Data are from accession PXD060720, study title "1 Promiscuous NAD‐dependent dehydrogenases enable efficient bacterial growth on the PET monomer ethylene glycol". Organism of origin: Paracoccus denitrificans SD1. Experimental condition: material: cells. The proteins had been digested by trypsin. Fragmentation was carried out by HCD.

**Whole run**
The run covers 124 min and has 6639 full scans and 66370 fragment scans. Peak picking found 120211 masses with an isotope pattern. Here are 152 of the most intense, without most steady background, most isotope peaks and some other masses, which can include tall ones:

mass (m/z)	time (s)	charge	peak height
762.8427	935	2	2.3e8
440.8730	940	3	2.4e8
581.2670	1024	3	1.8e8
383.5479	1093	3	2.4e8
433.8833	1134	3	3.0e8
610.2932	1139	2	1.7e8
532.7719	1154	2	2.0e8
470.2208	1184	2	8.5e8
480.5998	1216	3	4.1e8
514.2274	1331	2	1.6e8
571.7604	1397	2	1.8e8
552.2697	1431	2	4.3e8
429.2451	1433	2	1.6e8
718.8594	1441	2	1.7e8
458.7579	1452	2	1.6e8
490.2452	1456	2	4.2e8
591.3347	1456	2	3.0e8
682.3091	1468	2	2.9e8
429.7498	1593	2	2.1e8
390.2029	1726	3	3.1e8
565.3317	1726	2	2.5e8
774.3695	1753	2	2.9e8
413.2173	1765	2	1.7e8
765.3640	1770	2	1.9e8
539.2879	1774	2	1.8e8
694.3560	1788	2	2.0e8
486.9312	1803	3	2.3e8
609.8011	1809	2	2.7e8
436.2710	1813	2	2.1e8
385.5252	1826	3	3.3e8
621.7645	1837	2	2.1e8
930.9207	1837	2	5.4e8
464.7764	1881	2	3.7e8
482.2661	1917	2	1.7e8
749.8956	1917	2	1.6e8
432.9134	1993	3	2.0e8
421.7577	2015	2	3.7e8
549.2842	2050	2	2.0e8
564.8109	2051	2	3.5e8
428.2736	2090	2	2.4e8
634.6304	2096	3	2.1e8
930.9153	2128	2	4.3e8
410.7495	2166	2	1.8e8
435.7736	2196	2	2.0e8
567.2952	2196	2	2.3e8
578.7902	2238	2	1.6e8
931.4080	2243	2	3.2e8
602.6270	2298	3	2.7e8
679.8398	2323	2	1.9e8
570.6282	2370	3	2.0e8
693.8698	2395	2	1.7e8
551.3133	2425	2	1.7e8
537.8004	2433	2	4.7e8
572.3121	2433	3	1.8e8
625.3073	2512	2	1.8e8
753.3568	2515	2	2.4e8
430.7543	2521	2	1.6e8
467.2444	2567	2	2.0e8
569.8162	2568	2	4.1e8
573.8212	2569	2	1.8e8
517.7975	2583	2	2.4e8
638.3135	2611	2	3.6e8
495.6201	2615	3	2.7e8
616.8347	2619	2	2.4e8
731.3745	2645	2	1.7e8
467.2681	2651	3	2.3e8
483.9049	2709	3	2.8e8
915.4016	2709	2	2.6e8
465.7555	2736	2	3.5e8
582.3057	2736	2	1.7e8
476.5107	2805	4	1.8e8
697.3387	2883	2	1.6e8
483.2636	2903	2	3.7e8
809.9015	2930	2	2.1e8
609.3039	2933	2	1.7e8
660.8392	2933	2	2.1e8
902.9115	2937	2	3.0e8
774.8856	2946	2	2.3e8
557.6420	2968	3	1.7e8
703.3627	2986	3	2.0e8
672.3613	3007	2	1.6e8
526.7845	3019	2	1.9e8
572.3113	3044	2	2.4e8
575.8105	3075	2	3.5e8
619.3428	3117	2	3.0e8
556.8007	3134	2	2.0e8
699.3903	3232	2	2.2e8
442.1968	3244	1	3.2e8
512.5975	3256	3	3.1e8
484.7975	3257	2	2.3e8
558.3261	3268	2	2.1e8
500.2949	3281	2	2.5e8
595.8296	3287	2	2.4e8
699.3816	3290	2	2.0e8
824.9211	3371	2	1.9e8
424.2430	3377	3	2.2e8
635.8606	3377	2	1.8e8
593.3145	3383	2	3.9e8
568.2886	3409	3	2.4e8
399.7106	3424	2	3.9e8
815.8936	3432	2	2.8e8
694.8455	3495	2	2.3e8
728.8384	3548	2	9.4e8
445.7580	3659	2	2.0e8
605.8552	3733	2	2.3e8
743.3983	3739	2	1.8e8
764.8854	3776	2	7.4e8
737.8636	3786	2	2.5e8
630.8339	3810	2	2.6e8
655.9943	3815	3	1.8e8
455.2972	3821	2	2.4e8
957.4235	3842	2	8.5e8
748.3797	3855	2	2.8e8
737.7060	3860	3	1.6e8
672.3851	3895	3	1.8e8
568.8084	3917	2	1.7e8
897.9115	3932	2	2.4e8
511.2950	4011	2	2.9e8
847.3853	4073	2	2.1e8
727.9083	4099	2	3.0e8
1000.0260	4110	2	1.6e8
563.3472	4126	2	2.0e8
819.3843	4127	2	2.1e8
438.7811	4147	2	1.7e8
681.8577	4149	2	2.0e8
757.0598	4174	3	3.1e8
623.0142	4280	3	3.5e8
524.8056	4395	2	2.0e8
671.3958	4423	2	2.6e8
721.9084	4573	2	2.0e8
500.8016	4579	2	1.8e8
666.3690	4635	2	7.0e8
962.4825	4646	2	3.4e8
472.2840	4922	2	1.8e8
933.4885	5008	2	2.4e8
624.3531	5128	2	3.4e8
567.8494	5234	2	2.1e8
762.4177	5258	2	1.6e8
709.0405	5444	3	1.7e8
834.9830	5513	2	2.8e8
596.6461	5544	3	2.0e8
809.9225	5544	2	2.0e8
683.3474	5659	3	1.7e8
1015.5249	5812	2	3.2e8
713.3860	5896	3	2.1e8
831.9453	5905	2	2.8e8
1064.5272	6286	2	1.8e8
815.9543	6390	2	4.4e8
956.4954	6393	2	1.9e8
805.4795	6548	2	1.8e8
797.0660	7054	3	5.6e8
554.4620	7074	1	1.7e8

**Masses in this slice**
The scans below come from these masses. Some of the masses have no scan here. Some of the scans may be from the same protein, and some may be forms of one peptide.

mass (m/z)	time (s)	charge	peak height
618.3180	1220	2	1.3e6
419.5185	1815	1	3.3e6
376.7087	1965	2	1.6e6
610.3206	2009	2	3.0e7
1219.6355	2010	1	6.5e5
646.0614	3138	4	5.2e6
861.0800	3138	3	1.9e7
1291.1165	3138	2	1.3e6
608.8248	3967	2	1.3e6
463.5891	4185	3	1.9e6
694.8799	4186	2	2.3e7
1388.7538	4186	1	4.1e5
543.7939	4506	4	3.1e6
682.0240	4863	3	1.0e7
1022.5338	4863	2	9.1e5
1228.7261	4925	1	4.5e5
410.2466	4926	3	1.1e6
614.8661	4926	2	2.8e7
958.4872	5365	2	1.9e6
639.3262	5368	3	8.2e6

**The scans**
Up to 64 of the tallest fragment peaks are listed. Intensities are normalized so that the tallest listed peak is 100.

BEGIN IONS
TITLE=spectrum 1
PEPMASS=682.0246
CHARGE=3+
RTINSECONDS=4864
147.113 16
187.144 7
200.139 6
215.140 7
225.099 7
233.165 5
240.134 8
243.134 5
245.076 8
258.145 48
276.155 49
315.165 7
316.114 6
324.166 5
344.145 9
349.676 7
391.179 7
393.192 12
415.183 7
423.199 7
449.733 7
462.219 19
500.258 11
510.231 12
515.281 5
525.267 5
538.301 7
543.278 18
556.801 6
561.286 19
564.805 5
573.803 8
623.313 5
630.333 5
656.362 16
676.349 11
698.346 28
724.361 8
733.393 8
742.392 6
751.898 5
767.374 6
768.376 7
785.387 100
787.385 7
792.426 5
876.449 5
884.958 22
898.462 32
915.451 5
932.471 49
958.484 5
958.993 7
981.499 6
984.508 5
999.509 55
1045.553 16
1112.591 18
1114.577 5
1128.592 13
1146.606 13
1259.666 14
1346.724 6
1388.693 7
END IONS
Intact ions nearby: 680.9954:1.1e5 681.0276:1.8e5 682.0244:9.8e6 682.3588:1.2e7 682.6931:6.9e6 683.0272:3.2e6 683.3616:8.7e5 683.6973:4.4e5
Matched peaks: 147.113 (y1 +K); 276.155 (y2 +E); 391.179 (y3 +D); 462.219 (y4 +A); 561.286 (y5 +V); 698.346 (y6 +H); 349.676 (y6 2+); 393.192 (y7 2+ +S); 898.462 (y8 +I); 449.733 (y8 2+); 999.509 (y9 +T); 500.258 (y9 2+); 1112.591 (y10 +L); 556.801 (y10 2+); 630.333 (y11 2+ +F); 1388.693 (y12 +E); 958.484 (y17 2+); 200.139 (b2 +KA); 315.165 (b3 +D); 543.278 (b5 +EV); 656.362 (b6 +L); 932.471 (b8 +EF); 1045.553 (b9 +L); 1146.606 (b10 +T); 573.803 (b10 2+); 1346.724 (b12 +IS); 742.392 (b13 2+ +H); 884.958 (b16 2+ +VAD); 258.145 (y2-H2O); 767.374 (y7-H2O); 981.499 (y9-H2O); 792.426 (y14-NH3 2+); 525.267 (b5-H2O); 768.376 (b7-NH3); 915.451 (b8-NH3); 1128.592 (b10-H2O); 564.805 (b10-H2O 2+); 733.393 (b13-H2O 2+); 876.449 (b16-NH3 2+); 515.281 (a5); 676.349 (precursor-NH3 3+); 187.144 (int LT-CO); 215.140 (int LT); 225.099 (int SH); 243.134 (int LE); 245.076 (int DE); 316.114 (int ADE); 324.166 (int SHV); 344.145 (int DEV); 415.183 (int ADEV); 423.199 (int HVAD); 958.993 (y17 2+ 13C)
Best match: KADEVLEFLTISHVADEK - confident
From: Amino acid/amide ABC transporter ATP-binding protein 1, HAAT family (Pden_3931, A1B903)

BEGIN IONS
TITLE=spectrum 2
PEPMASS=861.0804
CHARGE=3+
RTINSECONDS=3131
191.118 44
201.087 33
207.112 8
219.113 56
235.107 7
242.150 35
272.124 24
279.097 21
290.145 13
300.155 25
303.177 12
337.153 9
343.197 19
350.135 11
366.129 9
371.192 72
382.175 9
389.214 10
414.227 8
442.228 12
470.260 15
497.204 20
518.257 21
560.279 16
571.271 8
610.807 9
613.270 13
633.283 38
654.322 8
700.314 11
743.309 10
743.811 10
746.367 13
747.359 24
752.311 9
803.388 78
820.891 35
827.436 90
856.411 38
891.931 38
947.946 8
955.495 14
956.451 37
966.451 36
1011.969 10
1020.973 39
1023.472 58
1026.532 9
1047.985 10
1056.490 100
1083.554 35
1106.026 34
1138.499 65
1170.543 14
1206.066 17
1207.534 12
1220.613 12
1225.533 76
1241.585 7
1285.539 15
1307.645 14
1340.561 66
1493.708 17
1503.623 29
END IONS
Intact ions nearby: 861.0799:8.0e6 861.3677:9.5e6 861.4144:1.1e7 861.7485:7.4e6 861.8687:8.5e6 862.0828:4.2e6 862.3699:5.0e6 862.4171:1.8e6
Matched peaks: 303.177 (y3 +AGR); 560.279 (y6 +GAE); 827.436 (y9 +PGL); 955.495 (y10 +Q); 1026.532 (y11 +A); 1083.554 (y12 +G); 1220.613 (y13 +H); 610.807 (y13 2+); 1307.645 (y14 +S); 654.322 (y14 2+); 1493.708 (y16 +GE); 747.359 (y16 2+); 820.891 (y17 2+ +F); 856.411 (y18 2+ +A); 891.931 (y19 2+ +A); 956.451 (y20 2+ +E); 1020.973 (y21 2+ +E); 1056.490 (y22 2+ +A); 1106.026 (y23 2+ +V); 1170.543 (y24 2+ +E); 1206.066 (y25 2+ +A); 1241.585 (y26 2+ +A); 242.150 (b3 +VAA); 371.192 (b4 +E); 470.260 (b5 +V); 1011.969 (y21-H2O 2+); 1047.985 (y22-NH3 2+); 343.197 (a4); 191.118 (int AF-CO); 201.087 (int AE); 219.113 (int AF); 272.124 (int AAE); 300.155 (int AEV)
Best match: VAAEVAEEAAFGESHGAQPGLGAEAGR - confident
From: Amino acid/amide ABC transporter ATP-binding protein 1, HAAT family (Pden_3931, A1B903)

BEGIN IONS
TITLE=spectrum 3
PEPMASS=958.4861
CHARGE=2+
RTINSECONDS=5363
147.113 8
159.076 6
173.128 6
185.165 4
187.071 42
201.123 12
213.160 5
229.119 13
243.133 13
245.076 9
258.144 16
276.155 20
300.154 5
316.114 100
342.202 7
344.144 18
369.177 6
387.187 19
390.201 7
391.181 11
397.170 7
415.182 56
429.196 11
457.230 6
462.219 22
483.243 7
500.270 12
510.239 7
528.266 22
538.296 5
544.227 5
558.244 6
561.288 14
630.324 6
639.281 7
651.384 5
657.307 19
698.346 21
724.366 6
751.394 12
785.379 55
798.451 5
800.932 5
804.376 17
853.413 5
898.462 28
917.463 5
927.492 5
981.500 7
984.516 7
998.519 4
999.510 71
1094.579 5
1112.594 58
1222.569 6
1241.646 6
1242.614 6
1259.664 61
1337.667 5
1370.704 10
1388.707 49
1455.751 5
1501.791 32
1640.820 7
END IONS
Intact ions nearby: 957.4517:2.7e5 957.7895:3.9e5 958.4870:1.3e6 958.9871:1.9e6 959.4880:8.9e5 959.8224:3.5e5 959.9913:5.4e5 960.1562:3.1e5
Relative to scan 1, this peptide measures about 128.09 Da lighter. The peaks in common include that scan's y3, y4, y5, y6, y8, y9, y10 and y12. Moved by the same mass: scan 1's b3 to 187.071 (b2 here), b5 to 415.182 (b4 here), b6 to 528.266 (b5 here), b8 to 804.376 (b7 here), b9 to 917.463 (b8 here).
Matched peaks: 147.113 (y1 +K); 276.155 (y2 +E); 391.181 (y3 +D); 462.219 (y4 +A); 561.288 (y5 +V); 698.346 (y6 +H); 785.379 (y7 +S); 898.462 (y8 +I); 999.510 (y9 +T); 1112.594 (y10 +L); 1259.664 (y11 +F); 1388.707 (y12 +E); 1501.791 (y13 +L); 751.394 (y13 2+); 800.932 (y14 2+ +V); 187.071 (b2 +AD); 316.114 (b3 +E); 415.182 (b4 +V); 528.266 (b5 +L); 657.307 (b6 +E); 804.376 (b7 +F); 917.463 (b8 +L); 1640.820 (b15); 258.144 (y2-H2O); 981.500 (y9-H2O); 1094.579 (y10-H2O); 1241.646 (y11-H2O); 1370.704 (y12-H2O); 397.170 (b4-H2O); 1337.667 (b12-H2O); 159.076 (a2); 387.187 (a4); 500.270 (a5); 173.128 (int IS-CO); 185.165 (int VL-CO); 201.123 (int IS); 213.160 (int VL); 229.119 (int EV); 243.133 (int LE); 245.076 (int DE); 342.202 (int EVL); 344.144 (int DEV); 390.201 (int LEF); 457.230 (int DEVL)
Best match: ADEVLEFLTISHVADEK - confident
From: Amino acid/amide ABC transporter ATP-binding protein 1, HAAT family (Pden_3931, A1B903)

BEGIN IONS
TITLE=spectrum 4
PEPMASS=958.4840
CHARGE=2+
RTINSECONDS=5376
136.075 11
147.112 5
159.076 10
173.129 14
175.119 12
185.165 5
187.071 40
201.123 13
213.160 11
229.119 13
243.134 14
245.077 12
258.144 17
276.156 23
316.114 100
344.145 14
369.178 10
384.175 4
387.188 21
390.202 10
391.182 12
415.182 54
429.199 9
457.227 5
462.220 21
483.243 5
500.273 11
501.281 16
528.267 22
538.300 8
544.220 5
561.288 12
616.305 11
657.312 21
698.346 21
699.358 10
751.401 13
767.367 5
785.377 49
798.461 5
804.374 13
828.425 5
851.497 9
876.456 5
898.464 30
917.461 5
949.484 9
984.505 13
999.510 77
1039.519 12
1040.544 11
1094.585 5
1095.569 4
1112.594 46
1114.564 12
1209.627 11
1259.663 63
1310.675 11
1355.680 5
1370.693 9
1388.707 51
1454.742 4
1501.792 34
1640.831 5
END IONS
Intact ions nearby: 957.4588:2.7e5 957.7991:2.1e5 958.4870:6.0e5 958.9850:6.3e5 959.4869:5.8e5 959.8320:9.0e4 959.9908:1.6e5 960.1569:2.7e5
The same precursor as scan 3 and at about the same time. Shared peaks include that scan's y7, y8, y9, y10, y11, y12, y13 and y13 2+.
Matched peaks: 147.112 (y1 +K); 276.156 (y2 +E); 391.182 (y3 +D); 462.220 (y4 +A); 561.288 (y5 +V); 698.346 (y6 +H); 785.377 (y7 +S); 898.464 (y8 +I); 999.510 (y9 +T); 1112.594 (y10 +L); 1259.663 (y11 +F); 1388.707 (y12 +E); 1501.792 (y13 +L); 751.401 (y13 2+); 187.071 (b2 +AD); 316.114 (b3 +E); 415.182 (b4 +V); 528.267 (b5 +L); 657.312 (b6 +E); 804.374 (b7 +F); 917.461 (b8 +L); 1355.680 (b12); 1454.742 (b13 +V); 1640.831 (b15 +AD); 258.144 (y2-H2O); 767.367 (y7-H2O); 1094.585 (y10-H2O); 1095.569 (y10-NH3); 1370.693 (y12-H2O); 159.076 (a2); 387.188 (a4); 500.273 (a5); 949.484 (precursor-H2O 2+); 173.129 (int IS-CO); 185.165 (int VL-CO); 201.123 (int IS); 213.160 (int VL); 229.119 (int EV); 243.134 (int LE); 245.077 (int DE); 344.145 (int DEV); 390.202 (int LEF); 457.227 (int DEVL)
Best match: ADEVLEFLTISHVADEK - confident
From: Amino acid/amide ABC transporter ATP-binding protein 1, HAAT family (Pden_3931, A1B903)

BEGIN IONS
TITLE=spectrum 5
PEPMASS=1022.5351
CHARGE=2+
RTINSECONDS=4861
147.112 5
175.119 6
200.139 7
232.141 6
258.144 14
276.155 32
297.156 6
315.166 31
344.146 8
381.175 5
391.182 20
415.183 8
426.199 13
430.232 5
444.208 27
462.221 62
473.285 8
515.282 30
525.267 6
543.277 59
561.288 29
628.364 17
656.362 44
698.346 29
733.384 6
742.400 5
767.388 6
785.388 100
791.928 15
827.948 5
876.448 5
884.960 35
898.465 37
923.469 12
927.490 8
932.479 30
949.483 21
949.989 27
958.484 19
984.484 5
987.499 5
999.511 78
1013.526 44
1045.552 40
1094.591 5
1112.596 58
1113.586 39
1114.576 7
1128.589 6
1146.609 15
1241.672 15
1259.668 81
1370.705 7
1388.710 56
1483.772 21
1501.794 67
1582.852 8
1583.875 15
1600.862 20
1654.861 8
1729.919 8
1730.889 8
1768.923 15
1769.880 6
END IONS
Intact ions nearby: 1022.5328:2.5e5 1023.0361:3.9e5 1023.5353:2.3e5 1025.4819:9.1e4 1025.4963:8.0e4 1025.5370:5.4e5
Same neutral mass as scan 1, at another charge and at about the same time. Recurring here: scan 1's y4, y5, y6, y8, y9, y10, y12 and y17 2+.
Matched peaks: 147.112 (y1 +K); 276.155 (y2 +E); 391.182 (y3 +D); 462.221 (y4 +A); 561.288 (y5 +V); 698.346 (y6 +H); 785.388 (y7 +S); 898.465 (y8 +I); 999.511 (y9 +T); 1112.596 (y10 +L); 1388.710 (y12 +EF); 1501.794 (y13 +L); 1600.862 (y14 +V); 1729.919 (y15 +E); 958.484 (y17 2+ +AD); 200.139 (b2 +KA); 315.166 (b3 +D); 444.208 (b4 +E); 543.277 (b5 +V); 656.362 (b6 +L); 932.479 (b8 +EF); 1045.552 (b9 +L); 1146.609 (b10 +T); 1483.772 (b13 +ISH); 742.400 (b13 2+); 1582.852 (b14 +V); 791.928 (b14 2+); 1768.923 (b16 +AD); 884.960 (b16 2+); 949.483 (b17 2+ +E); 258.144 (y2-H2O); 1094.591 (y10-H2O); 1370.705 (y12-H2O); 297.156 (b3-H2O); 426.199 (b4-H2O); 525.267 (b5-H2O); 767.388 (b7-H2O); 1128.589 (b10-H2O); 1241.672 (b11-H2O); 733.384 (b13-H2O 2+); 876.448 (b16-NH3 2+); 515.282 (a5); 628.364 (a6); 1013.526 (precursor-H2O 2+); 344.146 (int DEV); 415.183 (int ADEV); 949.989 (b17 2+ 13C)
Best match: KADEVLEFLTISHVADEK - confident
From: Amino acid/amide ABC transporter ATP-binding protein 1, HAAT family (Pden_3931, A1B903)

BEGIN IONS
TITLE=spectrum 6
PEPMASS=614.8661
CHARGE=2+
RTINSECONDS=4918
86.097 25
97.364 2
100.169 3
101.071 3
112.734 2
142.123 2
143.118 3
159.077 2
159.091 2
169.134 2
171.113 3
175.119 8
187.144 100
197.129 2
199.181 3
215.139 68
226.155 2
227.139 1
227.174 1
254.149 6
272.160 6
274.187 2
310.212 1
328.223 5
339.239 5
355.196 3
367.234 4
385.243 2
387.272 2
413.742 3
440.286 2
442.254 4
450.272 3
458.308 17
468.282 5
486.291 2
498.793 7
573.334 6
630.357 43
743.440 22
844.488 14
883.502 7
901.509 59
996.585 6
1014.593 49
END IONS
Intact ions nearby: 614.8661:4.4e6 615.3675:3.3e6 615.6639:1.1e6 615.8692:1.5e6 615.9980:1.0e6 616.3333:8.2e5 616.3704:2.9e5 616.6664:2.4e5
Matched peaks: 175.119 (y1 +R); 274.187 (y2 +V); 387.272 (y3 +I); 458.308 (y4 +A); 573.334 (y5 +D); 630.357 (y6 +G); 743.440 (y7 +I); 844.488 (y8 +T); 901.509 (y9 +G); 1014.593 (y10 +L); 215.139 (b2 +TL); 328.223 (b3 +L); 385.243 (b4 +G); 486.291 (b5 +T); 413.742 (y8-H2O 2+); 883.502 (y9-H2O); 442.254 (y9-H2O 2+); 996.585 (y10-H2O); 498.793 (y10-H2O 2+); 197.129 (b2-H2O); 310.212 (b3-H2O); 367.234 (b4-H2O); 468.282 (b5-H2O); 187.144 (a2); 143.118 (int LG-CO); 159.077 (int GT); 171.113 (int LG); 199.181 (int LL-CO); 227.174 (int LL); 254.149 (int LGT-H2O); 272.160 (int LGT); 86.097 (imm(L/I))
Best match: TLLGTIGDAIVR - confident
From: Amino acid/amide ABC transporter ATP-binding protein 1, HAAT family (Pden_3931, A1B903)

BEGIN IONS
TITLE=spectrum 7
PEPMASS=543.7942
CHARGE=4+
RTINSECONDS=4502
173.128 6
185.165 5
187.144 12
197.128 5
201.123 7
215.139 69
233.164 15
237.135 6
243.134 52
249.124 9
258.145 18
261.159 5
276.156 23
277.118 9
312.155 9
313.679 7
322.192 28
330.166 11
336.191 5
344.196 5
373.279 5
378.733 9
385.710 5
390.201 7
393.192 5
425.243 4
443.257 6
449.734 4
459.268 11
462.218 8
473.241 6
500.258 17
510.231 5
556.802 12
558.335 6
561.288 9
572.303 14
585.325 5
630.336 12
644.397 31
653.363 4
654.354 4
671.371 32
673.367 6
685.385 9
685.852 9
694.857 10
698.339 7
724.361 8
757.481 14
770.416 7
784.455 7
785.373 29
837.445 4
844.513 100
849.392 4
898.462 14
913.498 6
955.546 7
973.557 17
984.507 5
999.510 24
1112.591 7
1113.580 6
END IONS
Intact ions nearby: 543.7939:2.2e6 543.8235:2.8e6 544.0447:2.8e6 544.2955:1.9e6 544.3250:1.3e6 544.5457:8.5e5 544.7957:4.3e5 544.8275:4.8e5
Compared with scan 5, the neutral mass is about 128.09 Da heavier. Recurring here: that scan's y2, y4, y5, y6, y7, y8, y9 and y10. Moved by the same mass: scan 5's b3 to 443.257 (b4 here), b4 to 572.303 (b5 here), b5 to 671.371 (b6 here), b6 to 784.455 (b7 here).
Matched peaks: 276.156 (y2 +EK); 462.218 (y4 +AD); 561.288 (y5 +V); 698.339 (y6 +H); 785.373 (y7 +S); 393.192 (y7 2+); 898.462 (y8 +I); 449.734 (y8 2+); 999.510 (y9 +T); 500.258 (y9 2+); 1112.591 (y10 +L); 556.802 (y10 2+); 630.336 (y11 2+ +F); 694.857 (y12 2+ +E); 443.257 (b4); 572.303 (b5 +E); 671.371 (b6 +V); 336.191 (b6 2+); 784.455 (b7 +L); 913.498 (b8 +E); 258.145 (y2-H2O); 685.852 (y12-H2O 2+); 653.363 (b6-H2O); 685.385 (b12-H2O 2+); 390.201 (int LEF)
Best match: KKADEVLEFLTISHVADEK - confident
From: Amino acid/amide ABC transporter ATP-binding protein 1, HAAT family (Pden_3931, A1B903)
Probable co-eluting peptide: LESLVGDLIK, charge 2, m/z 543.82; its peaks: 243.134 (b2); 330.166 (b3); 373.279 (y3); 644.397 (y6); 757.481 (y7); 844.513 (y8); 973.557 (y9)

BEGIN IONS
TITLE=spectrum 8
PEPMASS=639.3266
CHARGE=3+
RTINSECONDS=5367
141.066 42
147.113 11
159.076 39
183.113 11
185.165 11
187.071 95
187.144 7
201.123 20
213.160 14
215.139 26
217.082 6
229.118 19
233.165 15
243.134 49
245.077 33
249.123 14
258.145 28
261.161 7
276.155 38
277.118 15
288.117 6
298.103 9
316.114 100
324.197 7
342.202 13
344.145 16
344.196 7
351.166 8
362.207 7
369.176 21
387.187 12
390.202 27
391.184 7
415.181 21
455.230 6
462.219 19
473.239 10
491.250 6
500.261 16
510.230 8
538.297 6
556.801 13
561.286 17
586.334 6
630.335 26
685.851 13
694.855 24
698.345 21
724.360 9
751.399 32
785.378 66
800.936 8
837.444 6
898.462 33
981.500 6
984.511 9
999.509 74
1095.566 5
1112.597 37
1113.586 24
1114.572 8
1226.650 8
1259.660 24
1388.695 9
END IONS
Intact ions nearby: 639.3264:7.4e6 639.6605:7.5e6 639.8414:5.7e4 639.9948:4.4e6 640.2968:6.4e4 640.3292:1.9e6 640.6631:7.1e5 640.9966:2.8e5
Same neutral mass as scan 3, in a different charge state and at about the same time. Recurring here: scan 3's y7, y8, y9, y10, y11, y12, y13 2+ and y14 2+.
Matched peaks: 147.113 (y1 +K); 276.155 (y2 +E); 391.184 (y3 +D); 462.219 (y4 +A); 561.286 (y5 +V); 698.345 (y6 +H); 785.378 (y7 +S); 898.462 (y8 +I); 999.509 (y9 +T); 500.261 (y9 2+); 1112.597 (y10 +L); 556.801 (y10 2+); 1259.660 (y11 +F); 630.335 (y11 2+); 1388.695 (y12 +E); 694.855 (y12 2+); 751.399 (y13 2+ +L); 800.936 (y14 2+ +V); 187.071 (b2 +AD); 316.114 (b3 +E); 415.181 (b4 +V); 258.145 (y2-H2O); 981.500 (y9-H2O); 491.250 (y9-H2O 2+); 1095.566 (y10-NH3); 685.851 (y12-H2O 2+); 298.103 (b3-H2O); 1113.586 (b10-H2O); 159.076 (a2); 288.117 (a3); 387.187 (a4); 183.113 (int IS-H2O); 185.165 (int VL-CO); 187.144 (int LT-CO); 201.123 (int IS); 213.160 (int VL); 215.139 (int LT); 217.082 (int DE-CO); 229.118 (int EV); 233.165 (int FL-CO); 243.134 (int LE); 245.077 (int DE); 249.123 (int EF-CO); 261.161 (int FL); 277.118 (int EF); 342.202 (int EVL); 344.145 (int DEV); 344.196 (int FLT-H2O); 362.207 (int FLT); 390.202 (int LEF)
Best match: ADEVLEFLTISHVADEK - confident
From: Amino acid/amide ABC transporter ATP-binding protein 1, HAAT family (Pden_3931, A1B903)

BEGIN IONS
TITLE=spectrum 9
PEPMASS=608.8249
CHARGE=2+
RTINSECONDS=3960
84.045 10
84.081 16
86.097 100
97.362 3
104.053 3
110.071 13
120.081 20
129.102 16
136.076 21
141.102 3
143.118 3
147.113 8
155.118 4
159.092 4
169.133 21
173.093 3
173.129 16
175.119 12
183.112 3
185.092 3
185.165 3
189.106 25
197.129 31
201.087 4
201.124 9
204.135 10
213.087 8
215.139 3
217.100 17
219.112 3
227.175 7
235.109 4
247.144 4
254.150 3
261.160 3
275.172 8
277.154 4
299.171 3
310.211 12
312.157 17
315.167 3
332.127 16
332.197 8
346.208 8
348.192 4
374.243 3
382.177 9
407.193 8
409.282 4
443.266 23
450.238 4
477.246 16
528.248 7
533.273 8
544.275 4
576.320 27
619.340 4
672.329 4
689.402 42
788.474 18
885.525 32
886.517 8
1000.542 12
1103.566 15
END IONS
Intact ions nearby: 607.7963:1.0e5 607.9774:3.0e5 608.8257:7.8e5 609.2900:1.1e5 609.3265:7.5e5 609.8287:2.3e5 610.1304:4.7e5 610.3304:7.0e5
Matched peaks: 147.113 (y1 +K); 204.135 (y2 +G); 275.172 (y3 +A); 346.208 (y4 +A); 477.246 (y5 +M); 576.320 (y6 +V); 689.402 (y7 +I); 788.474 (y8 +V); 885.525 (y9 +P); 443.266 (y9 2+); 1000.542 (y10 +D); 1103.566 (y11 +C); 217.100 (b2 +LC); 332.127 (b3 +D); 528.248 (b5 +PV); 129.102 (y1-H2O); 189.106 (a2); 169.133 (int PV-CO); 185.092 (int DP-CO); 197.129 (int PV); 213.087 (int DP); 310.211 (int PVI); 312.157 (int DPV); 409.282 (int PVIV); 84.081 (imm(K-NH3)); 86.097 (imm(L/I)); 104.053 (imm(M))
Best match: LCDPVIVMAAGK - probable
From: Amino acid/amide ABC transporter ATP-binding protein 1, HAAT family (Pden_3931, A1B903)

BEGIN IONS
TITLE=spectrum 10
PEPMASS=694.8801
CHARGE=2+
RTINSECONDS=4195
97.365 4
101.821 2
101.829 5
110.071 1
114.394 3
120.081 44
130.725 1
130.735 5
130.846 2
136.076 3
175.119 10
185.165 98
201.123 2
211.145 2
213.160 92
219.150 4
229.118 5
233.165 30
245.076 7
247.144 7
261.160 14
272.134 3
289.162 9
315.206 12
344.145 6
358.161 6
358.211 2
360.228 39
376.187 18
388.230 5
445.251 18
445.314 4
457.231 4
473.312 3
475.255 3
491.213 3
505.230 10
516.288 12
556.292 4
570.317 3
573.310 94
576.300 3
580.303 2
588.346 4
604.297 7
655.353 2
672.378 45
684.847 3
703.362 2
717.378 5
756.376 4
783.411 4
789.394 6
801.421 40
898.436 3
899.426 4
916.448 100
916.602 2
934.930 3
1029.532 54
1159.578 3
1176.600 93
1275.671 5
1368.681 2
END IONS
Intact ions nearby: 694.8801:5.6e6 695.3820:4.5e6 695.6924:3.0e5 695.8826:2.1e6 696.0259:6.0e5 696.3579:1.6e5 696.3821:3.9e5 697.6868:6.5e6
Matched peaks: 175.119 (y1 +R); 289.162 (y2 +N); 388.230 (y3 +V); 445.251 (y4 +G); 516.288 (y5 +A); 573.310 (y6 +G); 672.378 (y7 +V); 801.421 (y8 +E); 916.448 (y9 +D); 1029.532 (y10 +L); 1176.600 (y11 +F); 1275.671 (y12 +V); 213.160 (b2 +IV); 360.228 (b3 +F); 473.312 (b4 +L); 717.378 (b6 +DE); 272.134 (y2-NH3); 655.353 (y7-NH3); 783.411 (y8-H2O); 898.436 (y9-H2O); 899.426 (y9-NH3); 1159.578 (y11-NH3); 185.165 (a2); 445.314 (a4); 201.123 (int LD-CO); 219.150 (int VF-CO); 229.118 (int LD); 233.165 (int FL-CO); 245.076 (int DE); 247.144 (int VF); 261.160 (int FL); 344.145 (int DEV); 358.161 (int LDE); 376.187 (int FLD); 457.231 (int LDEV); 475.255 (int VFLD); 505.230 (int FLDE); 120.081 (imm(F))
Best match: IVFLDEVGAGVNR - confident
From: Amino acid/amide ABC transporter ATP-binding protein 1, HAAT family (Pden_3931, A1B903)

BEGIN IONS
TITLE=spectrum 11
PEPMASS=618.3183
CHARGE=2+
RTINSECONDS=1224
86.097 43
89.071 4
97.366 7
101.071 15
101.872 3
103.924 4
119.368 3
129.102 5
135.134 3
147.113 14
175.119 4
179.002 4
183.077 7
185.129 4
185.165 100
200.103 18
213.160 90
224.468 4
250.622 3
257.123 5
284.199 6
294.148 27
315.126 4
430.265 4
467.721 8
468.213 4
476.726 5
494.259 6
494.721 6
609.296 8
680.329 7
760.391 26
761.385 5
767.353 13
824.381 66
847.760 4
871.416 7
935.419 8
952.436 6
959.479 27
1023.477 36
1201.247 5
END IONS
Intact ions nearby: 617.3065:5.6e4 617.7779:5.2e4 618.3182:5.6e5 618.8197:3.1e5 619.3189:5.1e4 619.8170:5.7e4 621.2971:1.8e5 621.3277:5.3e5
Matched peaks: 147.113 (y1 +K); 294.148 (y2 +M[+15.9949]); 494.259 (y4 +SI); 609.296 (y5 +D); 680.329 (y6 +A); 767.353 (y7 +S); 824.381 (y8 +G); 952.436 (y9 +Q); 476.726 (y9 2+); 1023.477 (y10 +A); 213.160 (b2 +VL); 284.199 (b3 +A); 129.102 (y1-H2O); 430.265 (y4-CH4SO); 935.419 (y9-NH3); 467.721 (y9-H2O 2+); 468.213 (y9-NH3 2+); 959.479 (y10-CH4SO); 185.165 (a2); 185.129 (int LA); 200.103 (int AQ); 257.123 (int AQG); 86.097 (imm(L/I)); 101.071 (imm(Q))
Best match: VLAQGSADSIM[+15.9949]K - confident
From: Amino acid/amide ABC transporter ATP-binding protein 1, HAAT family (Pden_3931, A1B903)

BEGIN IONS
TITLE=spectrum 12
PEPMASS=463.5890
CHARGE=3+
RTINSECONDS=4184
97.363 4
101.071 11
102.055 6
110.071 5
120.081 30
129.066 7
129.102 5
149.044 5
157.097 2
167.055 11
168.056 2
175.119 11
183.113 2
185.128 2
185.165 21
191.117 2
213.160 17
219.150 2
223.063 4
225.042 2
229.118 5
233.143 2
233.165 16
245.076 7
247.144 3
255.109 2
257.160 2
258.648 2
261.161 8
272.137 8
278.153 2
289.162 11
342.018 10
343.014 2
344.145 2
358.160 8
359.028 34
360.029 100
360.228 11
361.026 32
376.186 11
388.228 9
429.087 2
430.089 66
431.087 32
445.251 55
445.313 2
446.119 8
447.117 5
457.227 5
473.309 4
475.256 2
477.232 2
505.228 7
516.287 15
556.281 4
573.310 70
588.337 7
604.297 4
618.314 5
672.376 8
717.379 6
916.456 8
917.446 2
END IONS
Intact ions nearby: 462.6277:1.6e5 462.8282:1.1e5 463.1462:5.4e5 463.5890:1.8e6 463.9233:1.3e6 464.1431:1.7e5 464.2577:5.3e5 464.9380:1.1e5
The same neutral mass as scan 10, in a different charge state and at about the same time. Shared peaks include that scan's y1, y2, y3, y4, y5, y6, y7 and y9.
Matched peaks: 175.119 (y1 +R); 289.162 (y2 +N); 388.228 (y3 +V); 445.251 (y4 +G); 516.287 (y5 +A); 258.648 (y5 2+); 573.310 (y6 +G); 672.376 (y7 +V); 916.456 (y9 +DE); 213.160 (b2 +IV); 360.228 (b3 +F); 473.309 (b4 +L); 588.337 (b5 +D); 717.379 (b6 +E); 272.137 (y2-NH3); 556.281 (y6-NH3); 185.165 (a2); 344.145 (int DEV); 358.160 (int LDE); 376.186 (int FLD); 457.227 (int LDEV); 475.256 (int VFLD); 505.228 (int FLDE); 102.055 (imm(E)); 120.081 (imm(F))
Best match: IVFLDEVGAGVNR - confident
From: Amino acid/amide ABC transporter ATP-binding protein 1, HAAT family (Pden_3931, A1B903)

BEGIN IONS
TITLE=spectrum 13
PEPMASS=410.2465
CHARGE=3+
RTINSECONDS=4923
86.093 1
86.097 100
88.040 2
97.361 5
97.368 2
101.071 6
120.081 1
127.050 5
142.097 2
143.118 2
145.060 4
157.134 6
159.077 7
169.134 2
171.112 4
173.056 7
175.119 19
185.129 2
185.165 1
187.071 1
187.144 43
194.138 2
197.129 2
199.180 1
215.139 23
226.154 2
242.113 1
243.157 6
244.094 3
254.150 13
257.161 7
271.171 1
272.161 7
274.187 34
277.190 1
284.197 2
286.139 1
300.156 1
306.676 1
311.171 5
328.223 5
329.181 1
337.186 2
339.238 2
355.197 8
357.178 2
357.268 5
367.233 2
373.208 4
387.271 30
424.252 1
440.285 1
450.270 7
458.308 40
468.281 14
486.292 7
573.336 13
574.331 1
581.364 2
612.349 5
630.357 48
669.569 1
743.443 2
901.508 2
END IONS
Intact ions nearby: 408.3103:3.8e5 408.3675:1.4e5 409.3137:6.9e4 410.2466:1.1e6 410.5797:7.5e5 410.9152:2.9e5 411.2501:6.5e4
The same neutral mass as scan 6, in a different charge state and at about the same time. Recurring here: that scan's y1, y2, y3, y4, y5, y6, y7 and y9.
Matched peaks: 175.119 (y1 +R); 274.187 (y2 +V); 387.271 (y3 +I); 194.138 (y3 2+); 458.308 (y4 +A); 573.336 (y5 +D); 630.357 (y6 +G); 743.443 (y7 +I); 901.508 (y9 +GT); 215.139 (b2 +TL); 328.223 (b3 +L); 486.292 (b5 +GT); 257.161 (y2-NH3); 612.349 (y6-H2O); 306.676 (y6-H2O 2+); 197.129 (b2-H2O); 367.233 (b4-H2O); 468.281 (b5-H2O); 581.364 (b6-H2O); 187.144 (a2); 143.118 (int LG-CO); 145.060 (int GD-CO); 157.134 (int AI-CO); 159.077 (int GT); 171.112 (int LG); 173.056 (int GD); 185.129 (int AI); 187.071 (int DA); 244.094 (int GDA); 254.150 (int LGT-H2O); 272.161 (int LGT); 284.197 (int LLG); 286.139 (int IGD); 300.156 (int DAI); 329.181 (int GTIG); 357.178 (int IGDA); 86.097 (imm(L/I)); 88.040 (imm(D))
Best match: TLLGTIGDAIVR - confident
From: Amino acid/amide ABC transporter ATP-binding protein 1, HAAT family (Pden_3931, A1B903)

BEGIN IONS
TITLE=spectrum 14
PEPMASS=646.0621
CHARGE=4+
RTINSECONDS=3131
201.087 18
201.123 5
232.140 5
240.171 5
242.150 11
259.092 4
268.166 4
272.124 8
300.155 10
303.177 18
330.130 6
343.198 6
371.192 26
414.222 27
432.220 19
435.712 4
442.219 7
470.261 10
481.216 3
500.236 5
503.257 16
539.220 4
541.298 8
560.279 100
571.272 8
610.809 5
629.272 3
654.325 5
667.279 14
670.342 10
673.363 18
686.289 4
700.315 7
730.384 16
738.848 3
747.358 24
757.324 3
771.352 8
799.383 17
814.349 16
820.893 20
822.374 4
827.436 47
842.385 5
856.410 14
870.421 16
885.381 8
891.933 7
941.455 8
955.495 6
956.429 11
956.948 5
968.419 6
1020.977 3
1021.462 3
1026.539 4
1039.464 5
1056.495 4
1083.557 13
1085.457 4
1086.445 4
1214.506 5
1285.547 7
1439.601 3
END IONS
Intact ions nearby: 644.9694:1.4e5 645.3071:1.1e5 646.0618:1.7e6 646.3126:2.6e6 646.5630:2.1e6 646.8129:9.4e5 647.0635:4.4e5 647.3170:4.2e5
The same neutral mass as scan 2, in a different charge state and at about the same time. Shared peaks include that scan's y13 2+, y14 2+, y16 2+, y17 2+, y18 2+, y19 2+, y21 2+ and y22 2+.
Matched peaks: 232.140 (y2 +GR); 303.177 (y3 +A); 432.220 (y4 +E); 503.257 (y5 +A); 560.279 (y6 +G); 673.363 (y7 +L); 730.384 (y8 +G); 827.436 (y9 +P); 414.222 (y9 2+); 955.495 (y10 +Q); 1026.539 (y11 +A); 1083.557 (y12 +G); 610.809 (y13 2+ +H); 654.325 (y14 2+ +S); 747.358 (y16 2+ +GE); 820.893 (y17 2+ +F); 856.410 (y18 2+ +A); 571.272 (y18 3+); 891.933 (y19 2+ +A); 1020.977 (y21 2+ +EE); 1056.495 (y22 2+ +A); 242.150 (b3 +VAA); 371.192 (b4 +E); 470.261 (b5 +V); 541.298 (b6 +A); 670.342 (b7 +E); 799.383 (b8 +E); 870.421 (b9 +A); 941.455 (b10 +A); 738.848 (y16-NH3 2+); 343.198 (a4); 201.087 (int AE); 259.092 (int EE); 268.166 (int PGL); 272.124 (int AAE); 300.155 (int AEV); 330.130 (int AEE)
Best match: VAAEVAEEAAFGESHGAQPGLGAEAGR - confident
From: Amino acid/amide ABC transporter ATP-binding protein 1, HAAT family (Pden_3931, A1B903)

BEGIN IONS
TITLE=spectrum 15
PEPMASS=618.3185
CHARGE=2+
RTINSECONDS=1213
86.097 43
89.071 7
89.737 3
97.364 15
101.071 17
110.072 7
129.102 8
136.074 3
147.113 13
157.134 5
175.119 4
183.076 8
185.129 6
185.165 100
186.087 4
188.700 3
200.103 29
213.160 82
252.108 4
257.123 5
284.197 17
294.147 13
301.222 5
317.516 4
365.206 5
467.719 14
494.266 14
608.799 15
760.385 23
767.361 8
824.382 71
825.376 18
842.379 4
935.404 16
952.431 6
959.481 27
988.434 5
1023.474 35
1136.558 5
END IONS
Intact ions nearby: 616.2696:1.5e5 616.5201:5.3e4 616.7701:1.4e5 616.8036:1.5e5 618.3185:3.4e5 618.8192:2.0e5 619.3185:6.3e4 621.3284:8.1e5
The same precursor as scan 11 and at about the same time. Shared peaks include that scan's b3, y1, y2, y4, y7, y8, y9 and y10.
Matched peaks: 147.113 (y1 +K); 294.147 (y2 +M[+15.9949]); 494.266 (y4 +SI); 767.361 (y7 +SAD); 824.382 (y8 +G); 952.431 (y9 +Q); 1023.474 (y10 +A); 1136.558 (y11 +L); 213.160 (b2 +VL); 284.197 (b3 +A); 129.102 (y1-H2O); 760.385 (y8-CH4SO); 935.404 (y9-NH3); 467.719 (y9-H2O 2+); 959.481 (y10-CH4SO); 185.165 (a2); 157.134 (int LA-CO); 185.129 (int LA); 186.087 (int QG); 200.103 (int AQ); 257.123 (int AQG); 86.097 (imm(L/I)); 101.071 (imm(Q))
Best match: VLAQGSADSIM[+15.9949]K - confident
From: Amino acid/amide ABC transporter ATP-binding protein 1, HAAT family (Pden_3931, A1B903)

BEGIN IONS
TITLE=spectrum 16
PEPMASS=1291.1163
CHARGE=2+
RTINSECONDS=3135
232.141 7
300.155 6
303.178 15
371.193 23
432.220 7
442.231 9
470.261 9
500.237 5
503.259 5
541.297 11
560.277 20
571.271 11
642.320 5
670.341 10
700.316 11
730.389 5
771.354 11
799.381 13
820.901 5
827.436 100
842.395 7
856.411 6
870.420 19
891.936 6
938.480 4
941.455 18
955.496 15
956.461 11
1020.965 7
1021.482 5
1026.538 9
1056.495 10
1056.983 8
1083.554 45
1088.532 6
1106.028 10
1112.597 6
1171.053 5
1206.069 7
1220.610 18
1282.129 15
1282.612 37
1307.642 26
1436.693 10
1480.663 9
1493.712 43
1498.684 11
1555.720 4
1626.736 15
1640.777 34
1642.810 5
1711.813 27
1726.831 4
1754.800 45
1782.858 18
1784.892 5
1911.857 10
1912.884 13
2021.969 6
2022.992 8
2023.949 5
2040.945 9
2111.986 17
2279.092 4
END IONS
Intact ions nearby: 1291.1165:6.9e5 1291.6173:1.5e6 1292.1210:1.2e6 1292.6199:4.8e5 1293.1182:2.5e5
The same neutral mass as scan 14, in a different charge state and at about the same time. Shared peaks include scan 14's y10, y11, y12, y17 2+, y18 2+, y19 2+, y21 2+ and y22 2+.
Matched peaks: 232.141 (y2 +GR); 303.178 (y3 +A); 432.220 (y4 +E); 503.259 (y5 +A); 560.277 (y6 +G); 730.389 (y8 +GL); 827.436 (y9 +P); 955.496 (y10 +Q); 1026.538 (y11 +A); 1083.554 (y12 +G); 1220.610 (y13 +H); 1307.642 (y14 +S); 1436.693 (y15 +E); 1493.712 (y16 +G); 1640.777 (y17 +F); 820.901 (y17 2+); 1711.813 (y18 +A); 856.411 (y18 2+); 1782.858 (y19 +A); 891.936 (y19 2+); 956.461 (y20 2+ +E); 2040.945 (y21 +E); 1020.965 (y21 2+); 2111.986 (y22 +A); 1056.495 (y22 2+); 1106.028 (y23 2+ +V); 1206.069 (y25 2+ +AE); 371.193 (b4); 470.261 (b5 +V); 541.297 (b6 +A); 670.341 (b7 +E); 799.381 (b8 +E); 870.420 (b9 +A); 941.455 (b10 +A); 1088.532 (b11 +F); 1498.684 (b15); 1555.720 (b16 +G); 1626.736 (b17 +A); 1754.800 (b18 +Q); 2021.969 (b21 +PGL); 2279.092 (b24 +GAE); 938.480 (y10-NH3); 1480.663 (b15-H2O); 1282.129 (precursor-H2O 2+); 1282.612 (precursor-NH3 2+); 300.155 (int AEV)
Best match: VAAEVAEEAAFGESHGAQPGLGAEAGR - confident
From: Amino acid/amide ABC transporter ATP-binding protein 1, HAAT family (Pden_3931, A1B903)

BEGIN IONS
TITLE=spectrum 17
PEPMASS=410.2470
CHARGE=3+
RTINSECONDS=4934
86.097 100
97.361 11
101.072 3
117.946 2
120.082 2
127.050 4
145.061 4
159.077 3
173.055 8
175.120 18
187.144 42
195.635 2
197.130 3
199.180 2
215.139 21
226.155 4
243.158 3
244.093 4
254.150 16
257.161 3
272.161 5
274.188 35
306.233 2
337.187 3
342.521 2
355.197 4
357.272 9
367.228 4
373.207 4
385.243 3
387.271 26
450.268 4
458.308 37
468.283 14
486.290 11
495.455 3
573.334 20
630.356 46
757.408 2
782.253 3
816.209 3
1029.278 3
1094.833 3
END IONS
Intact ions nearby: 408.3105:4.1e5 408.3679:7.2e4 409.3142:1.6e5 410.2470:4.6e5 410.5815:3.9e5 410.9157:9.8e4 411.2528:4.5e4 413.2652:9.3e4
The same precursor as scan 13 and at about the same time. Recurring here: scan 13's b2, b5, y1, y2, y3, y4, y5 and y6.
Matched peaks: 175.120 (y1 +R); 274.188 (y2 +V); 387.271 (y3 +I); 458.308 (y4 +A); 573.334 (y5 +D); 630.356 (y6 +G); 215.139 (b2 +TL); 385.243 (b4 +LG); 486.290 (b5 +T); 257.161 (y2-NH3); 197.130 (b2-H2O); 468.283 (b5-H2O); 187.144 (a2); 145.061 (int GD-CO); 159.077 (int GT); 173.055 (int GD); 244.093 (int GDA); 254.150 (int LGT-H2O); 272.161 (int LGT); 86.097 (imm(L/I))
Best match: TLLGTIGDAIVR - probable
From: Amino acid/amide ABC transporter ATP-binding protein 1, HAAT family (Pden_3931, A1B903)

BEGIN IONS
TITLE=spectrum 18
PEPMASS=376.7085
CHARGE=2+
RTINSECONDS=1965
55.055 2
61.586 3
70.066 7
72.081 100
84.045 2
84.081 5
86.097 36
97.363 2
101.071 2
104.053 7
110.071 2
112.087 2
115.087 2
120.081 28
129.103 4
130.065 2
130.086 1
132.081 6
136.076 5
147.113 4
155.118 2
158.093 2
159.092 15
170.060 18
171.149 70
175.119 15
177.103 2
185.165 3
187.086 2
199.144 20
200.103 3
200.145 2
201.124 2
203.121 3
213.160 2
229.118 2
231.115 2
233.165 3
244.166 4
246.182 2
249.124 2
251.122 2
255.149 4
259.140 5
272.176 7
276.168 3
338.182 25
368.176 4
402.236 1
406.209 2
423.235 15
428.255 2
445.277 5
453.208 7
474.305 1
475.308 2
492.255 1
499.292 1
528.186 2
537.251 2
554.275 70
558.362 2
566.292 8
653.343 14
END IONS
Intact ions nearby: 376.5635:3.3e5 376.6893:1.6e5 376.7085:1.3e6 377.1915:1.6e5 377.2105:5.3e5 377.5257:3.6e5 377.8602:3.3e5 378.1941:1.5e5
Matched peaks: none made
Best match: unassigned

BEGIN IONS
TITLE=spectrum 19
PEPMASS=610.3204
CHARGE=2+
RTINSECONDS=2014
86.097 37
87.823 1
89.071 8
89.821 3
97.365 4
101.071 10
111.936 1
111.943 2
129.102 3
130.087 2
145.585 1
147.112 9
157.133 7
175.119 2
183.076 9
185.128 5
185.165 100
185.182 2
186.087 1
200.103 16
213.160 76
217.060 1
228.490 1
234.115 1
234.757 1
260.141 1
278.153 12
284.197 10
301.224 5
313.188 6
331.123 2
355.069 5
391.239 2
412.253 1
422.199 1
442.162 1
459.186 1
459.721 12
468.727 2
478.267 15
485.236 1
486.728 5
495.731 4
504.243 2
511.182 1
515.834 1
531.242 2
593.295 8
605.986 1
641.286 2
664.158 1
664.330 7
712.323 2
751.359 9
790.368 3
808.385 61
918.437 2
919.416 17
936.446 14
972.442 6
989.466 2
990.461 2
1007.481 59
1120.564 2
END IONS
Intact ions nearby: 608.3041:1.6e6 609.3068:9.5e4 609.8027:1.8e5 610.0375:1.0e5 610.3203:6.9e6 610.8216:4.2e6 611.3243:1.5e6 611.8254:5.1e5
Against scan 11, this peptide measures about 16.00 Da lighter. Shared peaks include that scan's b2, b3 and y1. Shifted by that mass: that scan's y2 to 278.153, y4 to 478.267, y5 to 593.295, y6 to 664.330, y7 to 751.359.
Matched peaks: 147.112 (y1 +K); 278.153 (y2 +M); 391.239 (y3 +I); 478.267 (y4 +S); 593.295 (y5 +D); 664.330 (y6 +A); 751.359 (y7 +S); 808.385 (y8 +G); 936.446 (y9 +Q); 468.727 (y9 2+); 1007.481 (y10 +A); 504.243 (y10 2+); 1120.564 (y11 +L); 213.160 (b2 +VL); 284.197 (b3 +A); 412.253 (b4 +Q); 129.102 (y1-H2O); 130.087 (y1-NH3); 260.141 (y2-H2O); 790.368 (y8-H2O); 918.437 (y9-H2O); 919.416 (y9-NH3); 459.721 (y9-H2O 2+); 989.466 (y10-H2O); 990.461 (y10-NH3); 495.731 (y10-NH3 2+); 185.165 (a2); 157.133 (int LA-CO); 185.128 (int LA); 186.087 (int QG); 200.103 (int AQ); 313.188 (int LAQ); 331.123 (int GSAD); 86.097 (imm(L/I)); 101.071 (imm(Q))
Best match: VLAQGSADSIMK - confident
From: Amino acid/amide ABC transporter ATP-binding protein 1, HAAT family (Pden_3931, A1B903)

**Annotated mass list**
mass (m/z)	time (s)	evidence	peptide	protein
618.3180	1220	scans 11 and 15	VLAQGSADSIM[+15.9949]K	Amino acid/amide ABC transporter ATP-binding protein 1, HAAT family (A1B903)
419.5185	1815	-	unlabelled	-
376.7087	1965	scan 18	unlabelled	-
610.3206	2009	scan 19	VLAQGSADSIMK	Amino acid/amide ABC transporter ATP-binding protein 1, HAAT family (A1B903)
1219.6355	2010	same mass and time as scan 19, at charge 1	VLAQGSADSIMK	Amino acid/amide ABC transporter ATP-binding protein 1, HAAT family (A1B903)
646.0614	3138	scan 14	VAAEVAEEAAFGESHGAQPGLGAEAGR	Amino acid/amide ABC transporter ATP-binding protein 1, HAAT family (A1B903)
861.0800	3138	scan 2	VAAEVAEEAAFGESHGAQPGLGAEAGR	Amino acid/amide ABC transporter ATP-binding protein 1, HAAT family (A1B903)
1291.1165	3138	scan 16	VAAEVAEEAAFGESHGAQPGLGAEAGR	Amino acid/amide ABC transporter ATP-binding protein 1, HAAT family (A1B903)
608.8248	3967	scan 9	LCDPVIVMAAGK	Amino acid/amide ABC transporter ATP-binding protein 1, HAAT family (A1B903)
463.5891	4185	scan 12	IVFLDEVGAGVNR	Amino acid/amide ABC transporter ATP-binding protein 1, HAAT family (A1B903)
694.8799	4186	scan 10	IVFLDEVGAGVNR	Amino acid/amide ABC transporter ATP-binding protein 1, HAAT family (A1B903)
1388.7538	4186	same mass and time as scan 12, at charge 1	IVFLDEVGAGVNR	Amino acid/amide ABC transporter ATP-binding protein 1, HAAT family (A1B903)
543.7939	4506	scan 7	KKADEVLEFLTISHVADEK	Amino acid/amide ABC transporter ATP-binding protein 1, HAAT family (A1B903)
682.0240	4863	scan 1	KADEVLEFLTISHVADEK	Amino acid/amide ABC transporter ATP-binding protein 1, HAAT family (A1B903)
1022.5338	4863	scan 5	KADEVLEFLTISHVADEK	Amino acid/amide ABC transporter ATP-binding protein 1, HAAT family (A1B903)
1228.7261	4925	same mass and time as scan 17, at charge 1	TLLGTIGDAIVR	Amino acid/amide ABC transporter ATP-binding protein 1, HAAT family (A1B903)
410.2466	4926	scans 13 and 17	TLLGTIGDAIVR	Amino acid/amide ABC transporter ATP-binding protein 1, HAAT family (A1B903)
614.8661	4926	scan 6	TLLGTIGDAIVR	Amino acid/amide ABC transporter ATP-binding protein 1, HAAT family (A1B903)
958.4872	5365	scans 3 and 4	ADEVLEFLTISHVADEK	Amino acid/amide ABC transporter ATP-binding protein 1, HAAT family (A1B903)
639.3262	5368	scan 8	ADEVLEFLTISHVADEK	Amino acid/amide ABC transporter ATP-binding protein 1, HAAT family (A1B903)

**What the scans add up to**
- Scans 1, 2, 3, 4, 5, 6, 7, 8, 9, 10, 11, 12, 13, 14, 15, 16, 17 and 19: 8 peptides of Amino acid/amide ABC transporter ATP-binding protein 1, HAAT family (Pden_3931, A1B903). These scans cover residues 137-155, 179-203, 225-248 and 265-291 of its 301 residues.